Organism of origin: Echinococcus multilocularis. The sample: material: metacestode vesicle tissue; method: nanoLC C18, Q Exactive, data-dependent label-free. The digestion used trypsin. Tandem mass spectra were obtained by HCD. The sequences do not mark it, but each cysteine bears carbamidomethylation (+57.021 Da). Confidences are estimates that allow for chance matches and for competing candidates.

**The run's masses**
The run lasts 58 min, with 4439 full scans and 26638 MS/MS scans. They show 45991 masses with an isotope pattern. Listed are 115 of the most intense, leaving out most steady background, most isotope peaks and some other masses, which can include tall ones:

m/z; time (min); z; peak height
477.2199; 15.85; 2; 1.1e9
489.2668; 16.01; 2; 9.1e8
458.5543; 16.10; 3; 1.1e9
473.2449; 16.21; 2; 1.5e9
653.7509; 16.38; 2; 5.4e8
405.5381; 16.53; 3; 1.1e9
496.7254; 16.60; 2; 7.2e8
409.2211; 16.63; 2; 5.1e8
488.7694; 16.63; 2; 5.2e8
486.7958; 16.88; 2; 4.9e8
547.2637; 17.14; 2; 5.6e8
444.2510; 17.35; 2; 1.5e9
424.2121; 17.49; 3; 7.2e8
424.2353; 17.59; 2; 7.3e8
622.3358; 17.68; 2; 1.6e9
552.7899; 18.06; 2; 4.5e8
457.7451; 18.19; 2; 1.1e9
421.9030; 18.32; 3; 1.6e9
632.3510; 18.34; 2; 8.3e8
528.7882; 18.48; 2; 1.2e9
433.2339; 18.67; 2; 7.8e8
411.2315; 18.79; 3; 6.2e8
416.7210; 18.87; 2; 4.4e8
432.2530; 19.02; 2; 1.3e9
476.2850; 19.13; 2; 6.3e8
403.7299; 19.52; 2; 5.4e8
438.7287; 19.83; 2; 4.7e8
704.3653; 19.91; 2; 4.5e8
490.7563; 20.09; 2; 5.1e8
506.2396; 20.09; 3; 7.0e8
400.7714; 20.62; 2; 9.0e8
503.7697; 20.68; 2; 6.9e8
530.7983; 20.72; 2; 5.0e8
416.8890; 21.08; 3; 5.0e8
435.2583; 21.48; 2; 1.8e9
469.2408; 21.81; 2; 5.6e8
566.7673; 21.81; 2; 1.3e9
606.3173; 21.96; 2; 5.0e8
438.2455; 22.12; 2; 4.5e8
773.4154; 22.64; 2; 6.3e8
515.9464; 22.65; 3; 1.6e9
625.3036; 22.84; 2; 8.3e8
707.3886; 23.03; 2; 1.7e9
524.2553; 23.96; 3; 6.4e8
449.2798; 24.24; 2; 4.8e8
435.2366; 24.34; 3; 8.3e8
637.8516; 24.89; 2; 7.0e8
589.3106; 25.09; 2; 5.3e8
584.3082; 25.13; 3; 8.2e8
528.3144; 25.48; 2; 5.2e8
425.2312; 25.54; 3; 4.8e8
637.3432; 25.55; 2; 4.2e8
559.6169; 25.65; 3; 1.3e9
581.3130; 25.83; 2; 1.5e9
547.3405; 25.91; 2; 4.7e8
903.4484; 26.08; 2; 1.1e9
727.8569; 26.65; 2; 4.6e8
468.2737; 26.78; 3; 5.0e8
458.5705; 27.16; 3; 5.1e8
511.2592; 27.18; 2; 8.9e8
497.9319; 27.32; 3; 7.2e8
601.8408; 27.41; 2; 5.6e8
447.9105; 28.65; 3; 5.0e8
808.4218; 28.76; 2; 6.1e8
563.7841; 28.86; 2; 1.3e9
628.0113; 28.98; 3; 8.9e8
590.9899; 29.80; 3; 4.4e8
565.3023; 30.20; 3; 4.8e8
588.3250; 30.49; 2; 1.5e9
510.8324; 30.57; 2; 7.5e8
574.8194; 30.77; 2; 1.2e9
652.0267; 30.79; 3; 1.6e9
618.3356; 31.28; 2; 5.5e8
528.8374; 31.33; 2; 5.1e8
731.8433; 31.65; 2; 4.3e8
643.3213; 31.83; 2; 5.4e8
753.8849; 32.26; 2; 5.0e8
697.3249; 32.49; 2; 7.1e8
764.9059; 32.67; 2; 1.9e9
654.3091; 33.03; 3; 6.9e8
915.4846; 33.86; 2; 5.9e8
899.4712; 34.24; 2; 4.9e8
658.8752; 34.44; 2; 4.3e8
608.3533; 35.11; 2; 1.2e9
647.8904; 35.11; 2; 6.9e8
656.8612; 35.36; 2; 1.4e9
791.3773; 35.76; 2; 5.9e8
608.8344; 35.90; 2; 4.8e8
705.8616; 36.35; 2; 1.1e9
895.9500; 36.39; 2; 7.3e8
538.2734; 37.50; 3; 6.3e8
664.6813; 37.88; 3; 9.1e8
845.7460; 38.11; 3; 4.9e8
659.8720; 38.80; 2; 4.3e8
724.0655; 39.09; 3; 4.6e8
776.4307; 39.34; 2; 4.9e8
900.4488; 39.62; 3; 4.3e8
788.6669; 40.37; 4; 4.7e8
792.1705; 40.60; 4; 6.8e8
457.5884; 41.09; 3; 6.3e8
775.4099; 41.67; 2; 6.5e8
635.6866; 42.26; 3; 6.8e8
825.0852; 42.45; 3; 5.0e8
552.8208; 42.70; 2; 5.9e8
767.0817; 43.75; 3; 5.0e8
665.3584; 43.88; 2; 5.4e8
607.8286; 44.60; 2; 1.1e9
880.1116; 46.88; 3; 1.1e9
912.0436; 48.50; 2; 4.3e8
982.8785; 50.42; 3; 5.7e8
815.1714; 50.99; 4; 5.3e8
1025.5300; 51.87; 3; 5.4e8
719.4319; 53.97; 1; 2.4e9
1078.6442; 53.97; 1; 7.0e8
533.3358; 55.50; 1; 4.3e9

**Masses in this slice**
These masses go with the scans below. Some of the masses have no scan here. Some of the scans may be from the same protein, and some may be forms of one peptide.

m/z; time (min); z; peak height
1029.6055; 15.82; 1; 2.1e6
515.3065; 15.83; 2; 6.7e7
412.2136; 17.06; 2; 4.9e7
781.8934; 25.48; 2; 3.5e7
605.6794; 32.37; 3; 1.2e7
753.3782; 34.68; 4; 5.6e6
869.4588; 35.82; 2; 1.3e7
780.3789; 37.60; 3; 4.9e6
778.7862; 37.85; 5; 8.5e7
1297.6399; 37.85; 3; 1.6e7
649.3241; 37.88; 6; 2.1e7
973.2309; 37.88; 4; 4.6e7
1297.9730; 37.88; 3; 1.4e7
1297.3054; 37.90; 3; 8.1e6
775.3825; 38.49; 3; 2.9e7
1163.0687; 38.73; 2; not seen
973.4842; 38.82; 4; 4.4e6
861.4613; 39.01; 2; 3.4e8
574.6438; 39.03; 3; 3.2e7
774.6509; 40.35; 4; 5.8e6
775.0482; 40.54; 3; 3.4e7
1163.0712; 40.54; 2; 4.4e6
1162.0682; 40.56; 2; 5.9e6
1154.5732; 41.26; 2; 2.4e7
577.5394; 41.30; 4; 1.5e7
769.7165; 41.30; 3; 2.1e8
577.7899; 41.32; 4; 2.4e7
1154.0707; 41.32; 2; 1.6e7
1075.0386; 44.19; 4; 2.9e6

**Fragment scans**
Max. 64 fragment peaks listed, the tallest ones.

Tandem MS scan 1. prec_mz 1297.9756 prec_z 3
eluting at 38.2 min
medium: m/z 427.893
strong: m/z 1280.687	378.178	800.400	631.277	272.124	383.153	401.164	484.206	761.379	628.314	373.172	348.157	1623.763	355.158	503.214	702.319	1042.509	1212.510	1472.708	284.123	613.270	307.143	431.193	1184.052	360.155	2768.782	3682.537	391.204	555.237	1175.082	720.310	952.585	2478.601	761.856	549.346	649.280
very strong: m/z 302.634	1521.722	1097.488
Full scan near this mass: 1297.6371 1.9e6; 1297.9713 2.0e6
Top hit: EAAEFTAQVIVLNHPGEIGAGYTPVLDCHTAHIACK as its M+2 isotope - moderate; alternatively EAAEFTAQVIVLN(deam)HPGEIGAGYTPVLDCHTAHIACK as its M+1 isotope - very low
The 1 Da shift has two readings: isotope or deamidation.
Matched peaks (best match): {"y13": 1521.722, "y9": 1097.488, "y3": 378.178, "y7": 800.400, "b6-H2O": 631.277, "b3": 272.124, "b4-H2O": 383.153, "b4": 401.164, "y13++": 761.379, "y5": 628.314, "a4": 373.172, "b7-H2O": 702.319, "y19++": 1042.509, "y10": 1212.510, "int. PGE": 284.123, "y2": 307.143, "y22++": 1184.052, "y22-H2O++": 1175.082, "b7": 720.310, "b6": 649.280}

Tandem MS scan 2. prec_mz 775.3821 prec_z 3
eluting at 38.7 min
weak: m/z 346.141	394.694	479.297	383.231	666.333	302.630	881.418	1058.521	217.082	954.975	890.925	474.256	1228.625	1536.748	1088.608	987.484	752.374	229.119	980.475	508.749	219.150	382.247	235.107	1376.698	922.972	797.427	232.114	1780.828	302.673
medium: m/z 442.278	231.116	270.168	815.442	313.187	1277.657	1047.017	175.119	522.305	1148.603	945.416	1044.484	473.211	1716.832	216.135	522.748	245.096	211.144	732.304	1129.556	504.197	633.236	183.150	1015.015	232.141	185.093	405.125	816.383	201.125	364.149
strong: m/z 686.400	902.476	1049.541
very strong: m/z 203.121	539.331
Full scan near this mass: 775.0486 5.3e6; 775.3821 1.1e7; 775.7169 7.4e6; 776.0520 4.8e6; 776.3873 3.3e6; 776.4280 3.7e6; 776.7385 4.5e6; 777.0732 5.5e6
Top hit: MVPSKPM(ox)CVEVFSEFPPLGR as its M+1 isotope - very high
Matched peaks: {"a2": 203.121, "y5": 539.331, "y6": 686.400, "y8": 902.476, "y9": 1049.541, "y4": 442.278, "b2": 231.116, "y5++": 270.168, "y7": 815.442, "int. PSK": 313.187, "y11": 1277.657, "y18++": 1047.017, "y1": 175.119, "y5-NH3": 522.305, "y10": 1148.603, "y15-CH4SO": 1716.832, "int. SK": 216.135, "int. PM(ox)": 245.096, "int. PL": 211.144, "int. PM(ox)CVEV": 732.304, "int. PM(ox)CV": 504.197, "int. PM(ox)CVE": 633.236, "int. PL-CO": 183.150, "y18-CH4SO++": 1015.015, "y2": 232.141, "int. PS": 185.093, "int. PM(ox)C": 405.125, "int. VE-CO": 201.125, "int. FSE": 364.149, "int. FSE-H2O": 346.141, "int. SE": 217.082, "y16++": 954.975, "y15++": 890.925, "y13": 1536.748, "int. VE": 229.119, "int. FS": 235.107, "y16-CH4SO++": 922.972, "y7-H2O": 797.427, "y15": 1780.828}

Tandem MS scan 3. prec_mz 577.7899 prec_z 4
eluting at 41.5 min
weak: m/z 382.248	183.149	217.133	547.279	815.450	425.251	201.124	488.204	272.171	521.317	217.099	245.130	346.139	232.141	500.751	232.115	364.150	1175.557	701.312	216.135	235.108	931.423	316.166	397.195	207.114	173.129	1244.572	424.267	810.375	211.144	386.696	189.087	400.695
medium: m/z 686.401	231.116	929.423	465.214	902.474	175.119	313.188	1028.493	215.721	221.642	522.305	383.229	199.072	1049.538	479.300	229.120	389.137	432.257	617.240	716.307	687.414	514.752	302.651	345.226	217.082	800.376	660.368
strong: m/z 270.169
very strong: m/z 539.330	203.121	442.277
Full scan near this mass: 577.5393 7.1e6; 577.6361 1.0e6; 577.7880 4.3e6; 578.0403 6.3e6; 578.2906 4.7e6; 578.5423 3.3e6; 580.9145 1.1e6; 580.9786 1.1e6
Top hit: MVPSKPMCVEVFSEFPPLGR as its M+1 isotope - very high
Matched peaks: {"y5": 539.330, "a2": 203.121, "y4": 442.277, "y5++": 270.169, "y6": 686.401, "b2": 231.116, "y8": 902.474, "y1": 175.119, "int. PSK": 313.188, "y4++": 221.642, "y5-NH3": 522.305, "int. SE-H2O": 199.072, "y9": 1049.538, "int. VE": 229.120, "int. PMCVE": 617.240, "int. PMCVEV": 716.307, "y3": 345.226, "int. SE": 217.082, "int. PL-CO": 183.149, "int. FP-CO": 217.133, "y7": 815.450, "y4-NH3": 425.251, "int. VE-CO": 201.124, "int. PMCV": 488.204, "int. FS-H2O": 217.099, "int. FP": 245.130, "int. FSE-H2O": 346.139, "y2": 232.141, "int. FSE": 364.150, "int. PSKPMC": 701.312, "int. SK": 216.135, "int. FS": 235.108, "b8": 931.423, "b4-H2O": 397.195, "int. FS-CO": 207.114, "y4-H2O": 424.267, "int. PL": 211.144, "int. SE-CO": 189.087}

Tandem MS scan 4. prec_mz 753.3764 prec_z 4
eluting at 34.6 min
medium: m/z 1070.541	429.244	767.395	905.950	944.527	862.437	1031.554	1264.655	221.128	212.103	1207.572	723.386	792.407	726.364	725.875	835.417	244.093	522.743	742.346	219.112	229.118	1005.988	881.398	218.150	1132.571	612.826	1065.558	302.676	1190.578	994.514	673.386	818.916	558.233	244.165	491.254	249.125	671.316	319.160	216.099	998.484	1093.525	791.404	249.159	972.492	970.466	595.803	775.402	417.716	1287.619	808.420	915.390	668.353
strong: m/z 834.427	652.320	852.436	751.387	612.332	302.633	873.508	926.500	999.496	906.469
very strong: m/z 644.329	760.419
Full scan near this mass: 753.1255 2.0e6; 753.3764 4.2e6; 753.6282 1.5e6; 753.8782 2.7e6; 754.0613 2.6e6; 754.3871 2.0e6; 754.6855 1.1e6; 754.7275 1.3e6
Top hit: unidentified

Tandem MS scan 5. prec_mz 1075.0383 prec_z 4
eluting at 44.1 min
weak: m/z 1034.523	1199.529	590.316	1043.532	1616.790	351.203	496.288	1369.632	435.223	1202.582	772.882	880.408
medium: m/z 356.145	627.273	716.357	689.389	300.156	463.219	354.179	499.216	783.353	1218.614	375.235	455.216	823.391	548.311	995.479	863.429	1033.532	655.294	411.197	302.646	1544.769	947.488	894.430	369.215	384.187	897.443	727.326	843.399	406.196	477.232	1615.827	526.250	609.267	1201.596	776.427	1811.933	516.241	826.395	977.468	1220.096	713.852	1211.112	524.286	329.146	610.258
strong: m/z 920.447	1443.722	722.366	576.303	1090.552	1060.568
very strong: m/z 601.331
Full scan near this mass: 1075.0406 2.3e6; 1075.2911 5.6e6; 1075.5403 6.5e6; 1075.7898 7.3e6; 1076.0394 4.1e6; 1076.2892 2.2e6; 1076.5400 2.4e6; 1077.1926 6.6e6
Top hit: unidentified

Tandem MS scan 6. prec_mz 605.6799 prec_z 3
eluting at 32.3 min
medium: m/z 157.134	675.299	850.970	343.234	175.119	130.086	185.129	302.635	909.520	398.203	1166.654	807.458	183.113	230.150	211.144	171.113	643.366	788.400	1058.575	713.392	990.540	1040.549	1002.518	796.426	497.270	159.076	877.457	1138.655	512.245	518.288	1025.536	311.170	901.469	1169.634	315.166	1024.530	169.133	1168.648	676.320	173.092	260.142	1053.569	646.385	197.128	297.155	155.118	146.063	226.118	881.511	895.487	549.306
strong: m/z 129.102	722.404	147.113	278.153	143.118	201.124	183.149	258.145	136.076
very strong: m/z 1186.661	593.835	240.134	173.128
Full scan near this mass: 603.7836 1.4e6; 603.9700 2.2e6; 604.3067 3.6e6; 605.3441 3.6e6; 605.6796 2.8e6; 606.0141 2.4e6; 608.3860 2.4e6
Top hit: ISGIGTVPVGRVETGIMK as its M+1 isotope - very high
Matched peaks: {"y11": 1186.661, "y11++": 593.835, "b3-H2O": 240.134, "a2": 173.128, "y1-H2O": 129.102, "y14++": 722.404, "y1": 147.113, "y2": 278.153, "int. GI-CO": 143.118, "b2": 201.124, "b3": 258.145, "y17++": 850.970, "y1-NH3": 130.086, "y16++": 807.458, "b2-H2O": 183.113, "a3": 230.150, "int. GI": 171.113, "y12++": 643.366, "y14-H2O++": 713.392, "y9": 990.540, "int. GT": 159.076, "y11-NH3": 1169.634, "int. SGIG": 315.166, "int. VP-CO": 169.133, "y11-H2O": 1168.648, "y2-H2O": 260.142, "int. VP": 197.128, "b10": 881.511, "y5": 549.306}

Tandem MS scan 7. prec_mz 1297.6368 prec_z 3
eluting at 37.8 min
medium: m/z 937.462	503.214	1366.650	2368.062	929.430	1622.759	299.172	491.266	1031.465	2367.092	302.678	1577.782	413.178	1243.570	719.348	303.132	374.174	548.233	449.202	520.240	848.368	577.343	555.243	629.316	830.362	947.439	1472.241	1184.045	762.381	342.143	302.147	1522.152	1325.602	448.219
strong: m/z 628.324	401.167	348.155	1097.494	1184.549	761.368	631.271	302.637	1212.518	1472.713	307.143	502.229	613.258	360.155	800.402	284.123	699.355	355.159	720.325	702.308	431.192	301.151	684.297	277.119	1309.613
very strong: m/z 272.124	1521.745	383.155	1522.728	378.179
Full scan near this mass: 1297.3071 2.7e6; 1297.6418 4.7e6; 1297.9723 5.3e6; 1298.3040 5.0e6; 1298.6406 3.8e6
Top hit: EAAEFTAQVIVLNHPGEIGAGYTPVLDCHTAHIACK as its M+1 isotope - very low; alternatively EAAEFTAQVIVLN(deam)HPGEIGAGYTPVLDCHTAHIACK - very low
The 1 Da shift has two readings: isotope or deamidation.
Matched peaks (best match): {"b3": 272.124, "y13": 1521.745, "b4-H2O": 383.155, "y3": 378.179, "y5": 628.324, "b4": 401.167, "int. AEF": 348.155, "y9": 1097.494, "y22++ 13C": 1184.549, "y13++": 761.368, "b6-H2O": 631.271, "y10": 1212.518, "y2": 307.143, "y7": 800.402, "int. PGE": 284.123, "y6": 699.355, "b7": 720.325, "b7-H2O": 702.308, "int. TAQ": 301.151, "int. EF": 277.119, "y24++": 1309.613, "y8": 937.462, "b9-H2O": 929.430, "y14": 1622.759, "int. AQV": 299.172, "y4": 491.266, "y22": 2367.092, "y23-H2O++": 1243.570, "b5": 548.233, "int. AEFT": 449.202, "a5": 520.240, "b8": 848.368, "b8-H2O": 830.362, "b9": 947.439, "y27++": 1472.241, "y22++": 1184.045, "y11": 1325.602, "int. FTAQ": 448.219}

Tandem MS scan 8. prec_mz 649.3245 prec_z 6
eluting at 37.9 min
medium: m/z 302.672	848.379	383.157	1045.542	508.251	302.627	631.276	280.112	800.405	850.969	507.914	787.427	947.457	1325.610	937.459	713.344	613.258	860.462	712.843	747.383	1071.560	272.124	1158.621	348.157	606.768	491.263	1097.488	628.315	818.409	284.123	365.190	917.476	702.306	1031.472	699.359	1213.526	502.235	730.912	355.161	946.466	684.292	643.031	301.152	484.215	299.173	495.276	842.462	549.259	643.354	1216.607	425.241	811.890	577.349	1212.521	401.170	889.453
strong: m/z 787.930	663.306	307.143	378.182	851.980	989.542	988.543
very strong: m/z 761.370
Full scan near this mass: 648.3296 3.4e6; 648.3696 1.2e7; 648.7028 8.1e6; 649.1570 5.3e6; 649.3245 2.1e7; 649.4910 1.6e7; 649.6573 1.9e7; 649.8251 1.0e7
Top hit: EAAEFTAQVIVLNHPGEIGAGYTPVLDCHTAHIACK as its M+1 isotope - high
Matched peaks: {"y13++": 761.370, "y11++": 663.306, "y2": 307.143, "y3": 378.182, "b8": 848.379, "b4-H2O": 383.157, "y13+++ 13C": 508.251, "b6-H2O": 631.276, "y7": 800.405, "y13+++": 507.914, "b9": 947.457, "y11": 1325.610, "y8": 937.459, "y12++ 13C": 713.344, "y12++": 712.843, "b3": 272.124, "int. AEF": 348.157, "y10++": 606.768, "y4": 491.263, "y9": 1097.488, "y5": 628.315, "int. PGE": 284.123, "int. LNH": 365.190, "b7-H2O": 702.306, "y6": 699.359, "y10 13C": 1213.526, "int. TAQ": 301.152, "int. AQV": 299.173, "y9++": 549.259, "int. PVLD": 425.241, "y14++": 811.890, "y10": 1212.521, "b4": 401.170}

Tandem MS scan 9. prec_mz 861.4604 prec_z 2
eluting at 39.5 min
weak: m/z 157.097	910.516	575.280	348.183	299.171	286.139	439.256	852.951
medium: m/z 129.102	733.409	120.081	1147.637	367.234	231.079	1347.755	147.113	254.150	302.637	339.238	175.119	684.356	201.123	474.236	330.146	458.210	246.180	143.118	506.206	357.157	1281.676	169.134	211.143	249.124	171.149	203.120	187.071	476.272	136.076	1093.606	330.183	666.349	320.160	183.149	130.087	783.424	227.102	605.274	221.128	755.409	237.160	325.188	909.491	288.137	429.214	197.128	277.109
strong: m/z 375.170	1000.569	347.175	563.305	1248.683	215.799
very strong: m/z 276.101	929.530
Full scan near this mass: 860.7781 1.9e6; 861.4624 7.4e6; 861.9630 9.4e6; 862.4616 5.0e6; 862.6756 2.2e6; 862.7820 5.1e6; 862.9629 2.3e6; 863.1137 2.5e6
Top hit: SGMVVTFAPVGISTEVK - very high
Matched peaks: {"b3": 276.101, "y9": 929.530, "b4": 375.170, "y10": 1000.569, "a4": 347.175, "y5": 563.305, "y12": 1248.683, "y1-H2O": 129.102, "y7": 733.409, "imm(F)": 120.081, "y11": 1147.637, "int. PVGI": 367.234, "y13": 1347.755, "y1": 147.113, "int. PVG": 254.150, "int. VT": 201.123, "b5": 474.236, "y2": 246.180, "b4-H2O": 357.157, "int. PV-CO": 169.134, "int. TF": 249.124, "y4": 476.272, "int. MVV": 330.183, "int. TFA": 320.160, "y1-NH3": 130.087, "int. TF-CO": 221.128, "int. APVG": 325.188, "int. GMV": 288.137, "int. PV": 197.128, "int. VG": 157.097, "b6": 575.280, "precursor-NH3++": 852.951}

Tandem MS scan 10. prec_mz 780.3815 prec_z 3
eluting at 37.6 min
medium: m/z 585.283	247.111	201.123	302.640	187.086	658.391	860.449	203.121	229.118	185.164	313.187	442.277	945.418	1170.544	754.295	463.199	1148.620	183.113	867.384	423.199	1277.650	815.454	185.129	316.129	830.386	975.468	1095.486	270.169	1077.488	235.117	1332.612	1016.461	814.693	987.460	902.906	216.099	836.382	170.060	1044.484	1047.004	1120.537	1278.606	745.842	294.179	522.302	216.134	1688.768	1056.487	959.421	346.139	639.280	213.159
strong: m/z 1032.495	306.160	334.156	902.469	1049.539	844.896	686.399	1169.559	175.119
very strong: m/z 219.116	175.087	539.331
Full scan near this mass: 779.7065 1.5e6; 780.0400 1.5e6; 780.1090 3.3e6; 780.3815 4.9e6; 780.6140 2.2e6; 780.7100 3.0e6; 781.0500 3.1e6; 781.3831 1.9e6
Top hit: M(ox)VPSKPM(ox)CVEVFSEFPPLGR - very high
Matched peaks: {"a2": 219.116, "y5": 539.331, "y8": 902.469, "y9": 1049.539, "y6": 686.399, "y1": 175.119, "b2": 247.111, "int. PSK": 313.187, "y4": 442.277, "y10": 1148.620, "b2-CH4SO": 183.113, "y11": 1277.650, "y5++": 270.169, "y18++": 1047.004, "y5-NH3": 522.302}

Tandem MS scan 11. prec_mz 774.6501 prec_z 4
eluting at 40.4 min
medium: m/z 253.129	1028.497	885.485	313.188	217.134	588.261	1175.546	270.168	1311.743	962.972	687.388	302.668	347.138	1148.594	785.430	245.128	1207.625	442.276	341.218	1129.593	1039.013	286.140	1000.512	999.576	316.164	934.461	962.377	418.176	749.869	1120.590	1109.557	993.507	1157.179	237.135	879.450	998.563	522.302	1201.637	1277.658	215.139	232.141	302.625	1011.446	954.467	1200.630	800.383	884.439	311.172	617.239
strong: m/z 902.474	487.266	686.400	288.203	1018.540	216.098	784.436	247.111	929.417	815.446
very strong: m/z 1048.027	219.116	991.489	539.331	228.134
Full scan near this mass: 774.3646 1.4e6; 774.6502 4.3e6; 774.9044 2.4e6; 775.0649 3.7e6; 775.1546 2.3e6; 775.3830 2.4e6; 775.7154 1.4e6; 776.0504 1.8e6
Top hit: SGDAAIVRMVPSKPM(ox)CVEVFSEFPPLGR as its M+3 isotope - low; alternatively SGDAAIVRM(ox)VPSKPMCVEVFSEFPPLGR as its M+3 isotope - low
The peaks do not settle the modification site.
Matched peaks (best match): {"y5": 539.331, "y8": 902.474, "y6": 686.400, "y7": 815.446, "int. PSK": 313.188, "y5++": 270.168, "y10": 1148.594, "y4": 442.276, "b10": 1000.512, "y5-NH3": 522.302, "y11": 1277.658, "y2": 232.141, "b26+++": 954.467, "b24+++": 884.439}

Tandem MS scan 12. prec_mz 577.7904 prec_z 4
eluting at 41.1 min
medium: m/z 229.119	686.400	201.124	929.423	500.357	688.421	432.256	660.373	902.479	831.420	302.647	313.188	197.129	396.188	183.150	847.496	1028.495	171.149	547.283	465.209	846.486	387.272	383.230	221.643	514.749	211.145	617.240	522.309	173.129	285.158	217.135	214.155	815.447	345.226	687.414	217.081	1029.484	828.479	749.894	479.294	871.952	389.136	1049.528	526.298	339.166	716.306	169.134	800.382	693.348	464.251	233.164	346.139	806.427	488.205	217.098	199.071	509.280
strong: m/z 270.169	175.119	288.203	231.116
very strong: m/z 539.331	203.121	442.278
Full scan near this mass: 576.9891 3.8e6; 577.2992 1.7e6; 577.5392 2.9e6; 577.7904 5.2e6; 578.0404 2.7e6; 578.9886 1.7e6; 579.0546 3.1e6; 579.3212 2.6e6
Top hit: MVPSKPMCVEVFSEFPPLGR as its M+1 isotope - high
Matched peaks: {"y5": 539.331, "a2": 203.121, "y4": 442.278, "y5++": 270.169, "y1": 175.119, "b2": 231.116, "int. VE": 229.119, "y6": 686.400, "int. VE-CO": 201.124, "y8": 902.479, "int. PSK": 313.188, "int. VP": 197.129, "int. PL-CO": 183.150, "y4++": 221.643, "int. PL": 211.145, "int. PMCVE": 617.240, "y5-NH3": 522.309, "y7": 815.447, "y3": 345.226, "int. SE": 217.081, "int. VP-CO": 169.134, "int. SE-H2O": 199.071}

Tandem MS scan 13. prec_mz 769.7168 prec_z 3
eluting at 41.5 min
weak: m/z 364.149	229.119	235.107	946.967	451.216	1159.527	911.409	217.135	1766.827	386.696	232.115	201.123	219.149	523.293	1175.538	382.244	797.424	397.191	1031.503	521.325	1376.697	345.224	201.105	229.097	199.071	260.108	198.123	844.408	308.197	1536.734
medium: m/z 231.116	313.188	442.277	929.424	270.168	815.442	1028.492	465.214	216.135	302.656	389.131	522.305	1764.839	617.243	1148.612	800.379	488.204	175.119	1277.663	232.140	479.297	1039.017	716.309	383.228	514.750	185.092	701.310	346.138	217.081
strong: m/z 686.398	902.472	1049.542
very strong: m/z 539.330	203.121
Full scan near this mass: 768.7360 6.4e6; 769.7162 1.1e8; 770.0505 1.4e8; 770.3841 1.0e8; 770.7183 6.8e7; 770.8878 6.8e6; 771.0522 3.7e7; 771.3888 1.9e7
Compared with scan 10, the neutral mass is about 31.99 Da lighter. The peaks in common include that scan's y4, y5, y5++, y6, y8, y9, y10 and y11.
Top hit: MVPSKPMCVEVFSEFPPLGR - very high
Matched peaks: {"y5": 539.330, "a2": 203.121, "y6": 686.398, "y8": 902.472, "y9": 1049.542, "b2": 231.116, "int. PSK": 313.188, "y4": 442.277, "y5++": 270.168, "y7": 815.442, "int. SK": 216.135, "int. PMC": 389.131, "y5-NH3": 522.305, "y15": 1764.839, "int. PMCVE": 617.243, "y10": 1148.612, "y1": 175.119, "y11": 1277.663, "y2": 232.140, "y18++": 1039.017, "int. PMCVEV": 716.309, "int. PS": 185.092, "int. PSKPMC": 701.310, "int. FSE-H2O": 346.138, "int. SE": 217.081, "int. FSE": 364.149, "int. VE": 229.119, "int. FS": 235.107, "y16++": 946.967, "b10": 1159.527, "int. VE-CO": 201.123, "y7-H2O": 797.424, "b4-H2O": 397.191, "y3": 345.224, "int. SE-H2O": 199.071, "int. CV": 260.108, "int. SK-H2O": 198.123, "int. PPL": 308.197}

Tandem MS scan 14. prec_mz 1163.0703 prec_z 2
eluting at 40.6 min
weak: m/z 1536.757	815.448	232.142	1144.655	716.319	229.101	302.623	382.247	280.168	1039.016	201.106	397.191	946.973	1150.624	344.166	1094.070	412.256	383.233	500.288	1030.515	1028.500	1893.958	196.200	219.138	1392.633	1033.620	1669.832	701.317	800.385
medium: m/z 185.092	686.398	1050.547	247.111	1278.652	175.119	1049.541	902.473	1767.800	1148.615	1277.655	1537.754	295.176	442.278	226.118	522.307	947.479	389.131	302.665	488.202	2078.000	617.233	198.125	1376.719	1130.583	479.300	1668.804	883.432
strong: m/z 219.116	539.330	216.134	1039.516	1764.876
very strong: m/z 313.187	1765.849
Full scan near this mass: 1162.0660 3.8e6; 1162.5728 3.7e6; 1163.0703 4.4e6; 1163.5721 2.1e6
Top hit: M(ox)VPSKPMCVEVFSEFPPLGR as its M+2 isotope - very high
Matched peaks: {"int. PSK": 313.187, "a2": 219.116, "y5": 539.330, "y18++ 13C": 1039.516, "y6": 686.398, "y9 13C": 1050.547, "b2": 247.111, "y11 13C": 1278.652, "y1": 175.119, "y9": 1049.541, "y8": 902.473, "y10": 1148.615, "y11": 1277.655, "y13 13C": 1537.754, "int. PSK-H2O": 295.176, "y4": 442.278, "y5-NH3": 522.307, "y16++ 13C": 947.479, "int. PMC": 389.131, "int. PMCV": 488.202, "y12": 1376.719, "y13": 1536.757, "y7": 815.448, "y2": 232.142, "b2-H2O": 229.101, "b3-CH4SO": 280.168, "y18++": 1039.016, "y16++": 946.973, "b3": 344.166, "int. VPSK": 412.256}

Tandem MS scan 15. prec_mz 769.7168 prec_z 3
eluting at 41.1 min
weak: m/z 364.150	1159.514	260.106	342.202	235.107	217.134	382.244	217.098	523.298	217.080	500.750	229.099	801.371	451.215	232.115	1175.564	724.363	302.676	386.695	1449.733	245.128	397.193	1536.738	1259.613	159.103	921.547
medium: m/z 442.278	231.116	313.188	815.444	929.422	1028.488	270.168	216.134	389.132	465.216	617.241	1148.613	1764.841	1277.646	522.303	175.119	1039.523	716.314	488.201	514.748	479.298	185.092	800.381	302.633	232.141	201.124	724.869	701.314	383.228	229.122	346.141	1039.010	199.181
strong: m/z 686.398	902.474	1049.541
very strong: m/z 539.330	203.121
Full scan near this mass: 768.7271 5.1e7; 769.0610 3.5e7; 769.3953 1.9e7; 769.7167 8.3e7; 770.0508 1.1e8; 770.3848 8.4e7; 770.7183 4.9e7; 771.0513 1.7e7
The same precursor as scan 13 and at about the same time. Recurring here: that scan's y6, y7, y8, y9, y10, y11, y15 and y18++.
Top hit: MVPSKPMCVEVFSEFPPLGR - very high
Matched peaks: {"y5": 539.330, "a2": 203.121, "y6": 686.398, "y8": 902.474, "y9": 1049.541, "y4": 442.278, "b2": 231.116, "int. PSK": 313.188, "y7": 815.444, "y5++": 270.168, "int. SK": 216.134, "int. PMC": 389.132, "int. PMCVE": 617.241, "y10": 1148.613, "y15": 1764.841, "y11": 1277.646, "y5-NH3": 522.303, "y1": 175.119, "int. PMCVEV": 716.314, "int. PMCV": 488.201, "int. PS": 185.092, "y2": 232.141, "int. PSKPMC": 701.314, "int. FSE-H2O": 346.141, "y18++": 1039.010, "int. FSE": 364.150, "int. CV": 260.106, "int. FS": 235.107, "int. FP-CO": 217.134, "int. FS-H2O": 217.098, "int. SE": 217.080, "int. PM": 229.099, "int. FP": 245.128, "b4-H2O": 397.193, "y13": 1536.738}

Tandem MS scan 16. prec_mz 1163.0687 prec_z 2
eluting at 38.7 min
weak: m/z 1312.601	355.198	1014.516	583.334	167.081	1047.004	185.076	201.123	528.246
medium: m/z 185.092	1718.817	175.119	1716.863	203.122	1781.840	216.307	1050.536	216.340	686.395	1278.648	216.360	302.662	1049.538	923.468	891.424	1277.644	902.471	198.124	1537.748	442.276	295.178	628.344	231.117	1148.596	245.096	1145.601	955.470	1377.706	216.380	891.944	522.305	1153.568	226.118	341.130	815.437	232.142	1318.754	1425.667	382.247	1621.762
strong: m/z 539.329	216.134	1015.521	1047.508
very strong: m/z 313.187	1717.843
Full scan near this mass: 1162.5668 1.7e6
Top hit: MVPSKPM(ox)CVEVFSEFPPLGR as its M+2 isotope - very high
Matched peaks: {"int. PSK": 313.187, "y5": 539.329, "y18++ 13C": 1047.508, "y1": 175.119, "a2": 203.122, "y9 13C": 1050.536, "y6": 686.395, "y11 13C": 1278.648, "y9": 1049.538, "y11": 1277.644, "y8": 902.471, "y4": 442.276, "int. PSK-H2O": 295.178, "b2": 231.117, "y10": 1148.596, "y5-NH3": 522.305, "precursor-NH3++": 1153.568, "y7": 815.437, "y2": 232.142, "y18++": 1047.004}

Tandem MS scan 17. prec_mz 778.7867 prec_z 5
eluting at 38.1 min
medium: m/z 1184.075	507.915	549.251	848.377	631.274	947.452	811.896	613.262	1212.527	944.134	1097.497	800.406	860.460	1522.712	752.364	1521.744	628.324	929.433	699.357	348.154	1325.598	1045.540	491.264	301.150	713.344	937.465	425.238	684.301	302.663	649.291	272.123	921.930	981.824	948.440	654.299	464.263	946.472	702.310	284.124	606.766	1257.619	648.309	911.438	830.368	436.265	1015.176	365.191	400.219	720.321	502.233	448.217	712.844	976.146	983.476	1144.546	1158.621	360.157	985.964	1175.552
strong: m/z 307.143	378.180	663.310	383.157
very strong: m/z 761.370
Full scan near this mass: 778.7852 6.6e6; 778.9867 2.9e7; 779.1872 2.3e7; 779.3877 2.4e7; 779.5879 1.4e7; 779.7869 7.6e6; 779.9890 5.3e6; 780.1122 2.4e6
Top hit: EAAEFTAQVIVLNHPGEIGAGYTPVLDCHTAHIACK - very high
Matched peaks: {"y13++": 761.370, "y2": 307.143, "y3": 378.180, "y11++": 663.310, "b4-H2O": 383.157, "y22++": 1184.075, "y13+++": 507.915, "y9++": 549.251, "b8": 848.377, "b6-H2O": 631.274, "b9": 947.452, "y14++": 811.896, "y10": 1212.527, "y26+++": 944.134, "y9": 1097.497, "y7": 800.406, "y13-H2O++": 752.364, "y13": 1521.744, "y5": 628.324, "b9-H2O": 929.433, "y6": 699.357, "int. AEF": 348.154, "y11": 1325.598, "y4": 491.264, "int. TAQ": 301.150, "y12++ 13C": 713.344, "y8": 937.465, "int. PVLD": 425.238, "b6": 649.291, "b3": 272.123, "y16++": 921.930, "y27+++": 981.824, "y17-H2O++": 948.440, "y11-H2O++": 654.299, "int. VLNH": 464.263, "b7-H2O": 702.310, "int. PGE": 284.124, "y10++": 606.766, "b8-H2O": 830.368, "int. LNH": 365.191, "int. TAQV": 400.219, "b7": 720.321, "int. FTAQ": 448.217, "y12++": 712.844, "y18++": 985.964, "y22-NH3++": 1175.552}

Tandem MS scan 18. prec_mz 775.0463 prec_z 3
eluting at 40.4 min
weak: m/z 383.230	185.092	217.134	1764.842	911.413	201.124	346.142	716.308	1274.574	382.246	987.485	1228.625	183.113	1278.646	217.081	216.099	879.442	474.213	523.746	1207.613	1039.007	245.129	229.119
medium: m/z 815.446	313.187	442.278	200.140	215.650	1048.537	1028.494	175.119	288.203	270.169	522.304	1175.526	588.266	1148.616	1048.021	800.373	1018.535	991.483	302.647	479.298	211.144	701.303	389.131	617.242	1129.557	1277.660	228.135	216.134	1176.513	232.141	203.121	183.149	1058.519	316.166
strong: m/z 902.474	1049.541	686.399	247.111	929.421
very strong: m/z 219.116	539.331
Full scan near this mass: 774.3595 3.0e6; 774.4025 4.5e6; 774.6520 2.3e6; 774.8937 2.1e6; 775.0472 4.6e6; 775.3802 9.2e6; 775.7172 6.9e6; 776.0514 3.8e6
Compared with scan 10, this peptide measures about 16.01 Da lighter. Shared peaks include that scan's y4, y5, y5++, y6, y8, y9, y10 and y11. Shifted by that mass, divided by the ion's charge: that scan's y18++ to 1039.007.
Top hit: M(ox)VPSKPMCVEVFSEFPPLGR - very high
Matched peaks: {"a2": 219.116, "y5": 539.331, "y8": 902.474, "y9": 1049.541, "y6": 686.399, "b2": 247.111, "y7": 815.446, "int. PSK": 313.187, "y4": 442.278, "y1": 175.119, "y5++": 270.169, "y5-NH3": 522.304, "b10": 1175.526, "b10++": 588.266, "y10": 1148.616, "int. PL": 211.144, "int. PMC": 389.131, "int. PMCVE": 617.242, "y11": 1277.660, "int. SK": 216.134, "y2": 232.141, "int. PL-CO": 183.149, "a3": 316.166, "int. PS": 185.092, "int. FP-CO": 217.134, "y15": 1764.842, "int. VE-CO": 201.124, "int. PMCVEV": 716.308, "b2-CH4SO": 183.113, "int. SE": 217.081, "b8++": 474.213, "b9++": 523.746, "y18++": 1039.007, "int. FP": 245.129, "int. VE": 229.119}

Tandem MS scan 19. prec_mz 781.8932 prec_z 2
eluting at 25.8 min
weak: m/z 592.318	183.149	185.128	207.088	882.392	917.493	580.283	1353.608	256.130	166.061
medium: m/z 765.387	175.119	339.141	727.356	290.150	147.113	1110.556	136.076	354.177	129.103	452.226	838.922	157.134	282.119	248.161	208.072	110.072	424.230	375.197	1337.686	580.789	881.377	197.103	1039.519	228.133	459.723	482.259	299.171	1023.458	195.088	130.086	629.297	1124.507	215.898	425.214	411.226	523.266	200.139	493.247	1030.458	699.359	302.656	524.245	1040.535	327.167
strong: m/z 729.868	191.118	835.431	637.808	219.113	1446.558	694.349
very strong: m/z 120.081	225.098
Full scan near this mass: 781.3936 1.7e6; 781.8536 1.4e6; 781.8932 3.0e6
Top hit: no confident match
Several fragments fit a peptide of similar m/z: SHGGIAGFPGAQAYTK (2+), giving y1 147.113, b2 225.098, y2 248.161, b3 282.119, b4 339.141, y3 411.226, b5 452.226, y4 482.259, b6 523.266, b7 580.283, b8 727.356, y8 835.431, y10 1039.519, y11 1110.556, y14 1337.686

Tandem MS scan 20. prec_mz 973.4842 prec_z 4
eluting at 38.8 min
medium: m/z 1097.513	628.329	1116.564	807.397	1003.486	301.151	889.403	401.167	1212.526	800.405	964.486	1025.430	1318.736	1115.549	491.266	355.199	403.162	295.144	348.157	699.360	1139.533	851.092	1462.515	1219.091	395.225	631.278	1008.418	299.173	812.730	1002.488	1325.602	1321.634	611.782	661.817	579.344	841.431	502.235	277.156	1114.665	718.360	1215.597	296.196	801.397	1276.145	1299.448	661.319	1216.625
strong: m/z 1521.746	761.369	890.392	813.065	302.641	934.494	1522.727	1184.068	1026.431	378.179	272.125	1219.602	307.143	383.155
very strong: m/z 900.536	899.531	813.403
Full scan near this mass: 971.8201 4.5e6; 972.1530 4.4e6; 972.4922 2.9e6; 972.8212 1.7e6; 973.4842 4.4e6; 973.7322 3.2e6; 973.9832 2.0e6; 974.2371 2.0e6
Top hit: EAAEFTAQVIVLNHPGEIGAGYTPVLDCHTAHIACK as its M+1 isotope - high
Matched peaks: {"y13": 1521.746, "y13++": 761.369, "y22++": 1184.068, "y3": 378.179, "b3": 272.125, "y2": 307.143, "b4-H2O": 383.155, "y9": 1097.513, "y5": 628.329, "int. TAQ": 301.151, "b4": 401.167, "y10": 1212.526, "y7": 800.405, "y4": 491.266, "int. AEF": 348.157, "y6": 699.360, "b6-H2O": 631.278, "int. AQV": 299.173, "y11": 1325.602}

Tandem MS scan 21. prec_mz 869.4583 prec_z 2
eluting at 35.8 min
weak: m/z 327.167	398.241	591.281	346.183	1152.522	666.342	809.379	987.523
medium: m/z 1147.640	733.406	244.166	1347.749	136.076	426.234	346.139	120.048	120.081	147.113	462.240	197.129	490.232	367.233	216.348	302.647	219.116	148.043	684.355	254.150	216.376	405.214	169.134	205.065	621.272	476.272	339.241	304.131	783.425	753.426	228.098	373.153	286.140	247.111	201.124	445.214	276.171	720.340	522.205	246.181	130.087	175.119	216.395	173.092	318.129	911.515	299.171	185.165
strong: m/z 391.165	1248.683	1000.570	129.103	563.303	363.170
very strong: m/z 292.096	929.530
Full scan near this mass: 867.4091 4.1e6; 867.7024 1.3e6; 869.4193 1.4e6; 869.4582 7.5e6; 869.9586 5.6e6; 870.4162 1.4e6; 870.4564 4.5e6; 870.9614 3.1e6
Relative to scan 9, this peptide measures about 16.00 Da heavier. The peaks in common include scan 9's y4, y5, y7, y9, y10, y11, y12 and y13. Shifted by that mass: scan 9's b3 to 292.096, b4 to 391.165, b5 to 490.232, b6 to 591.281.
Top hit: SGM(ox)VVTFAPVGISTEVK - very high
Matched peaks: {"b3": 292.096, "y9": 929.530, "b4": 391.165, "y12": 1248.683, "y10": 1000.570, "y1-H2O": 129.103, "y5": 563.303, "a4": 363.170, "y11": 1147.640, "y7": 733.406, "y13": 1347.749, "b5-CH4SO": 426.234, "imm(F)": 120.081, "y1": 147.113, "a5": 462.240, "int. PV": 197.129, "b5": 490.232, "int. PVGI": 367.233, "int. M(ox)V-CO": 219.116, "int. PVG": 254.150, "int. PV-CO": 169.134, "int. GM(ox)": 205.065, "y4": 476.272, "int. GM(ox)V": 304.131, "b3-CH4SO": 228.098, "b4-H2O": 373.153, "int. M(ox)V": 247.111, "int. VT": 201.124, "b7-H2O": 720.340, "y2": 246.181, "y1-NH3": 130.087, "int. STE": 318.129, "y9-H2O": 911.515, "b4-CH4SO": 327.167, "b6": 591.281, "b8": 809.379}

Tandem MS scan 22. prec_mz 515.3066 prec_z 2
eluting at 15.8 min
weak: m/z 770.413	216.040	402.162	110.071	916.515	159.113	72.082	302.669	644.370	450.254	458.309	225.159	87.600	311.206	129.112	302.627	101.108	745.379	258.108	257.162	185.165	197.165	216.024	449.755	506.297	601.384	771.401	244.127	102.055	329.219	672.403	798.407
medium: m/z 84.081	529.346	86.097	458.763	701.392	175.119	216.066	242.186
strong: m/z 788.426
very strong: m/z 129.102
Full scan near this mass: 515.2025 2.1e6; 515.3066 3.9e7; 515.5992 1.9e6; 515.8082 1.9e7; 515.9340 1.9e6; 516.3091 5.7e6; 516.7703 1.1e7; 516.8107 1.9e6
Top hit: IKSGDAAIVR - very high
Matched peaks: {"y8": 788.426, "imm(K-NH3)": 84.081, "y5": 529.346, "imm(L/I)": 86.097, "y9++": 458.763, "y7": 701.392, "y1": 175.119, "b2": 242.186, "y8-H2O": 770.413, "y9": 916.515, "imm(V)": 72.082, "y6": 644.370, "y9-NH3++": 450.254, "y4": 458.309, "b2-NH3": 225.159, "b3-H2O": 311.206, "imm(K)": 101.108, "int. DAA": 258.108, "y2-NH3": 257.162, "y9-H2O++": 449.755, "precursor-H2O++": 506.297, "y8-NH3": 771.401, "b3": 329.219}

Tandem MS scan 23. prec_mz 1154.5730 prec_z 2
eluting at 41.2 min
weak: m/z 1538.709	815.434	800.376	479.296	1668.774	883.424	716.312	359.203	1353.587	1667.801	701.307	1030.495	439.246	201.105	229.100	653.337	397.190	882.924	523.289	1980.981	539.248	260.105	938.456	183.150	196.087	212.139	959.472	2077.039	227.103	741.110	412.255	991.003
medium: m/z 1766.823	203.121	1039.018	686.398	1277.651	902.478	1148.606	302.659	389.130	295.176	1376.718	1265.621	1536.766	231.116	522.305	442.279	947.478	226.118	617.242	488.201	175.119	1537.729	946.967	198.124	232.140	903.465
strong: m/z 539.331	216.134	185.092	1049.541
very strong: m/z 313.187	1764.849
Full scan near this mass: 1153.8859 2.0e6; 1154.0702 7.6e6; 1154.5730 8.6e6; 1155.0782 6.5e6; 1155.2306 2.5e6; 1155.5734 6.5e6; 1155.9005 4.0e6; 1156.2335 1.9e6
Top hit: MVPSKPMCVEVFSEFPPLGR as its M+1 isotope - very high
Matched peaks: {"int. PSK": 313.187, "y15": 1764.849, "y5": 539.331, "int. SK": 216.134, "int. PS": 185.092, "y9": 1049.541, "a2": 203.121, "y18++": 1039.018, "y6": 686.398, "y11": 1277.651, "y8": 902.478, "y10": 1148.606, "int. PMC": 389.130, "int. PSK-H2O": 295.176, "y12": 1376.718, "y13": 1536.766, "b2": 231.116, "y5-NH3": 522.305, "y4": 442.279, "int. PMCVE": 617.242, "int. PMCV": 488.201, "y1": 175.119, "y16++": 946.967, "int. SK-H2O": 198.124, "y2": 232.140, "y7": 815.434, "y15++ 13C": 883.424, "int. PMCVEV": 716.312, "y14": 1667.801, "int. PSKPMC": 701.307, "b9": 1030.495, "int. PM-CO": 201.105, "int. PM": 229.100, "b4-H2O": 397.190, "y15++": 882.924, "int. CV": 260.105, "y16-NH3++": 938.456, "y18": 2077.039, "int. VPSK": 412.255}

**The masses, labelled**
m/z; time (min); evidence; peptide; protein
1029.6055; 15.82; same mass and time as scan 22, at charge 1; IKSGDAAIVR; Elongation factor 1-alpha (A0A068YIV7)
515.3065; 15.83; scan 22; IKSGDAAIVR; Elongation factor 1-alpha (A0A068YIV7)
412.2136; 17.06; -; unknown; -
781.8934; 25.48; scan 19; unknown; -
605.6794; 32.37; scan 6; ISGIGTVPVGRVETGIMK as its M+1 isotope; Elongation factor 1-alpha (A0A068YIV7)
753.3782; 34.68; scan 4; unknown; -
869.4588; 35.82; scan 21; SGM(ox)VVTFAPVGISTEVK; Elongation factor 1-alpha (A0A068YIV7)
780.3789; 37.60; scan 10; M(ox)VPSKPM(ox)CVEVFSEFPPLGR; Elongation factor 1-alpha (A0A068YIV7)
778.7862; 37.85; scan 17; EAAEFTAQVIVLNHPGEIGAGYTPVLDCHTAHIACK; Elongation factor 1-alpha (A0A068YIV7)
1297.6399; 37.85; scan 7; EAAEFTAQVIVLNHPGEIGAGYTPVLDCHTAHIACK as its M+1 isotope (only a guess); Elongation factor 1-alpha (A0A068YIV7), if the peptide is right
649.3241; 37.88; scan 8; EAAEFTAQVIVLNHPGEIGAGYTPVLDCHTAHIACK as its M+1 isotope; Elongation factor 1-alpha (A0A068YIV7)
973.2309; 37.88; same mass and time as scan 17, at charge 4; EAAEFTAQVIVLNHPGEIGAGYTPVLDCHTAHIACK; Elongation factor 1-alpha (A0A068YIV7)
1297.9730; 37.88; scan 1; EAAEFTAQVIVLNHPGEIGAGYTPVLDCHTAHIACK as its M+2 isotope (uncertain); Elongation factor 1-alpha (A0A068YIV7)
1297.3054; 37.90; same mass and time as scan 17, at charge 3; EAAEFTAQVIVLNHPGEIGAGYTPVLDCHTAHIACK; Elongation factor 1-alpha (A0A068YIV7)
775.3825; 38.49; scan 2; MVPSKPM(ox)CVEVFSEFPPLGR as its M+1 isotope; Elongation factor 1-alpha (A0A068YIV7)
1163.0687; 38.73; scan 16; MVPSKPM(ox)CVEVFSEFPPLGR as its M+2 isotope; Elongation factor 1-alpha (A0A068YIV7)
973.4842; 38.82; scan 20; EAAEFTAQVIVLNHPGEIGAGYTPVLDCHTAHIACK as its M+1 isotope; Elongation factor 1-alpha (A0A068YIV7)
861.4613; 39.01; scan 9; SGMVVTFAPVGISTEVK; Elongation factor 1-alpha (A0A068YIV7)
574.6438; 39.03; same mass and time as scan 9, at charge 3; SGMVVTFAPVGISTEVK; Elongation factor 1-alpha (A0A068YIV7)
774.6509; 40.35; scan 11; SGDAAIVRMVPSKPM(ox)CVEVFSEFPPLGR as its M+3 isotope (site uncertain); Elongation factor 1-alpha (A0A068YIV7)
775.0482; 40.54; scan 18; M(ox)VPSKPMCVEVFSEFPPLGR; Elongation factor 1-alpha (A0A068YIV7)
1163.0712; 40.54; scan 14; M(ox)VPSKPMCVEVFSEFPPLGR as its M+2 isotope; Elongation factor 1-alpha (A0A068YIV7)
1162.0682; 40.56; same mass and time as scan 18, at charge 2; M(ox)VPSKPMCVEVFSEFPPLGR; Elongation factor 1-alpha (A0A068YIV7)
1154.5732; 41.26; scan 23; MVPSKPMCVEVFSEFPPLGR as its M+1 isotope; Elongation factor 1-alpha (A0A068YIV7)
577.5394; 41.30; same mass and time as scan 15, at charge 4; MVPSKPMCVEVFSEFPPLGR; Elongation factor 1-alpha (A0A068YIV7)
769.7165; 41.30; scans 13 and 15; MVPSKPMCVEVFSEFPPLGR; Elongation factor 1-alpha (A0A068YIV7)
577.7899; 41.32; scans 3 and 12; MVPSKPMCVEVFSEFPPLGR as its M+1 isotope; Elongation factor 1-alpha (A0A068YIV7)
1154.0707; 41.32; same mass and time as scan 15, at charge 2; MVPSKPMCVEVFSEFPPLGR; Elongation factor 1-alpha (A0A068YIV7)
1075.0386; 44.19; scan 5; unknown; -

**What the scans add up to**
- Scans 1, 2, 3, 6, 8, 9, 10, 11, 12, 13, 14, 15, 16, 17, 18, 20, 21, 22 and 23: 6 peptides of Elongation factor 1-alpha (EmuJ_000982200, A0A068YIV7). These scans cover residues 269-303, 349-384 and 407-436 of its 475 residues. Scan 7 may belong here too.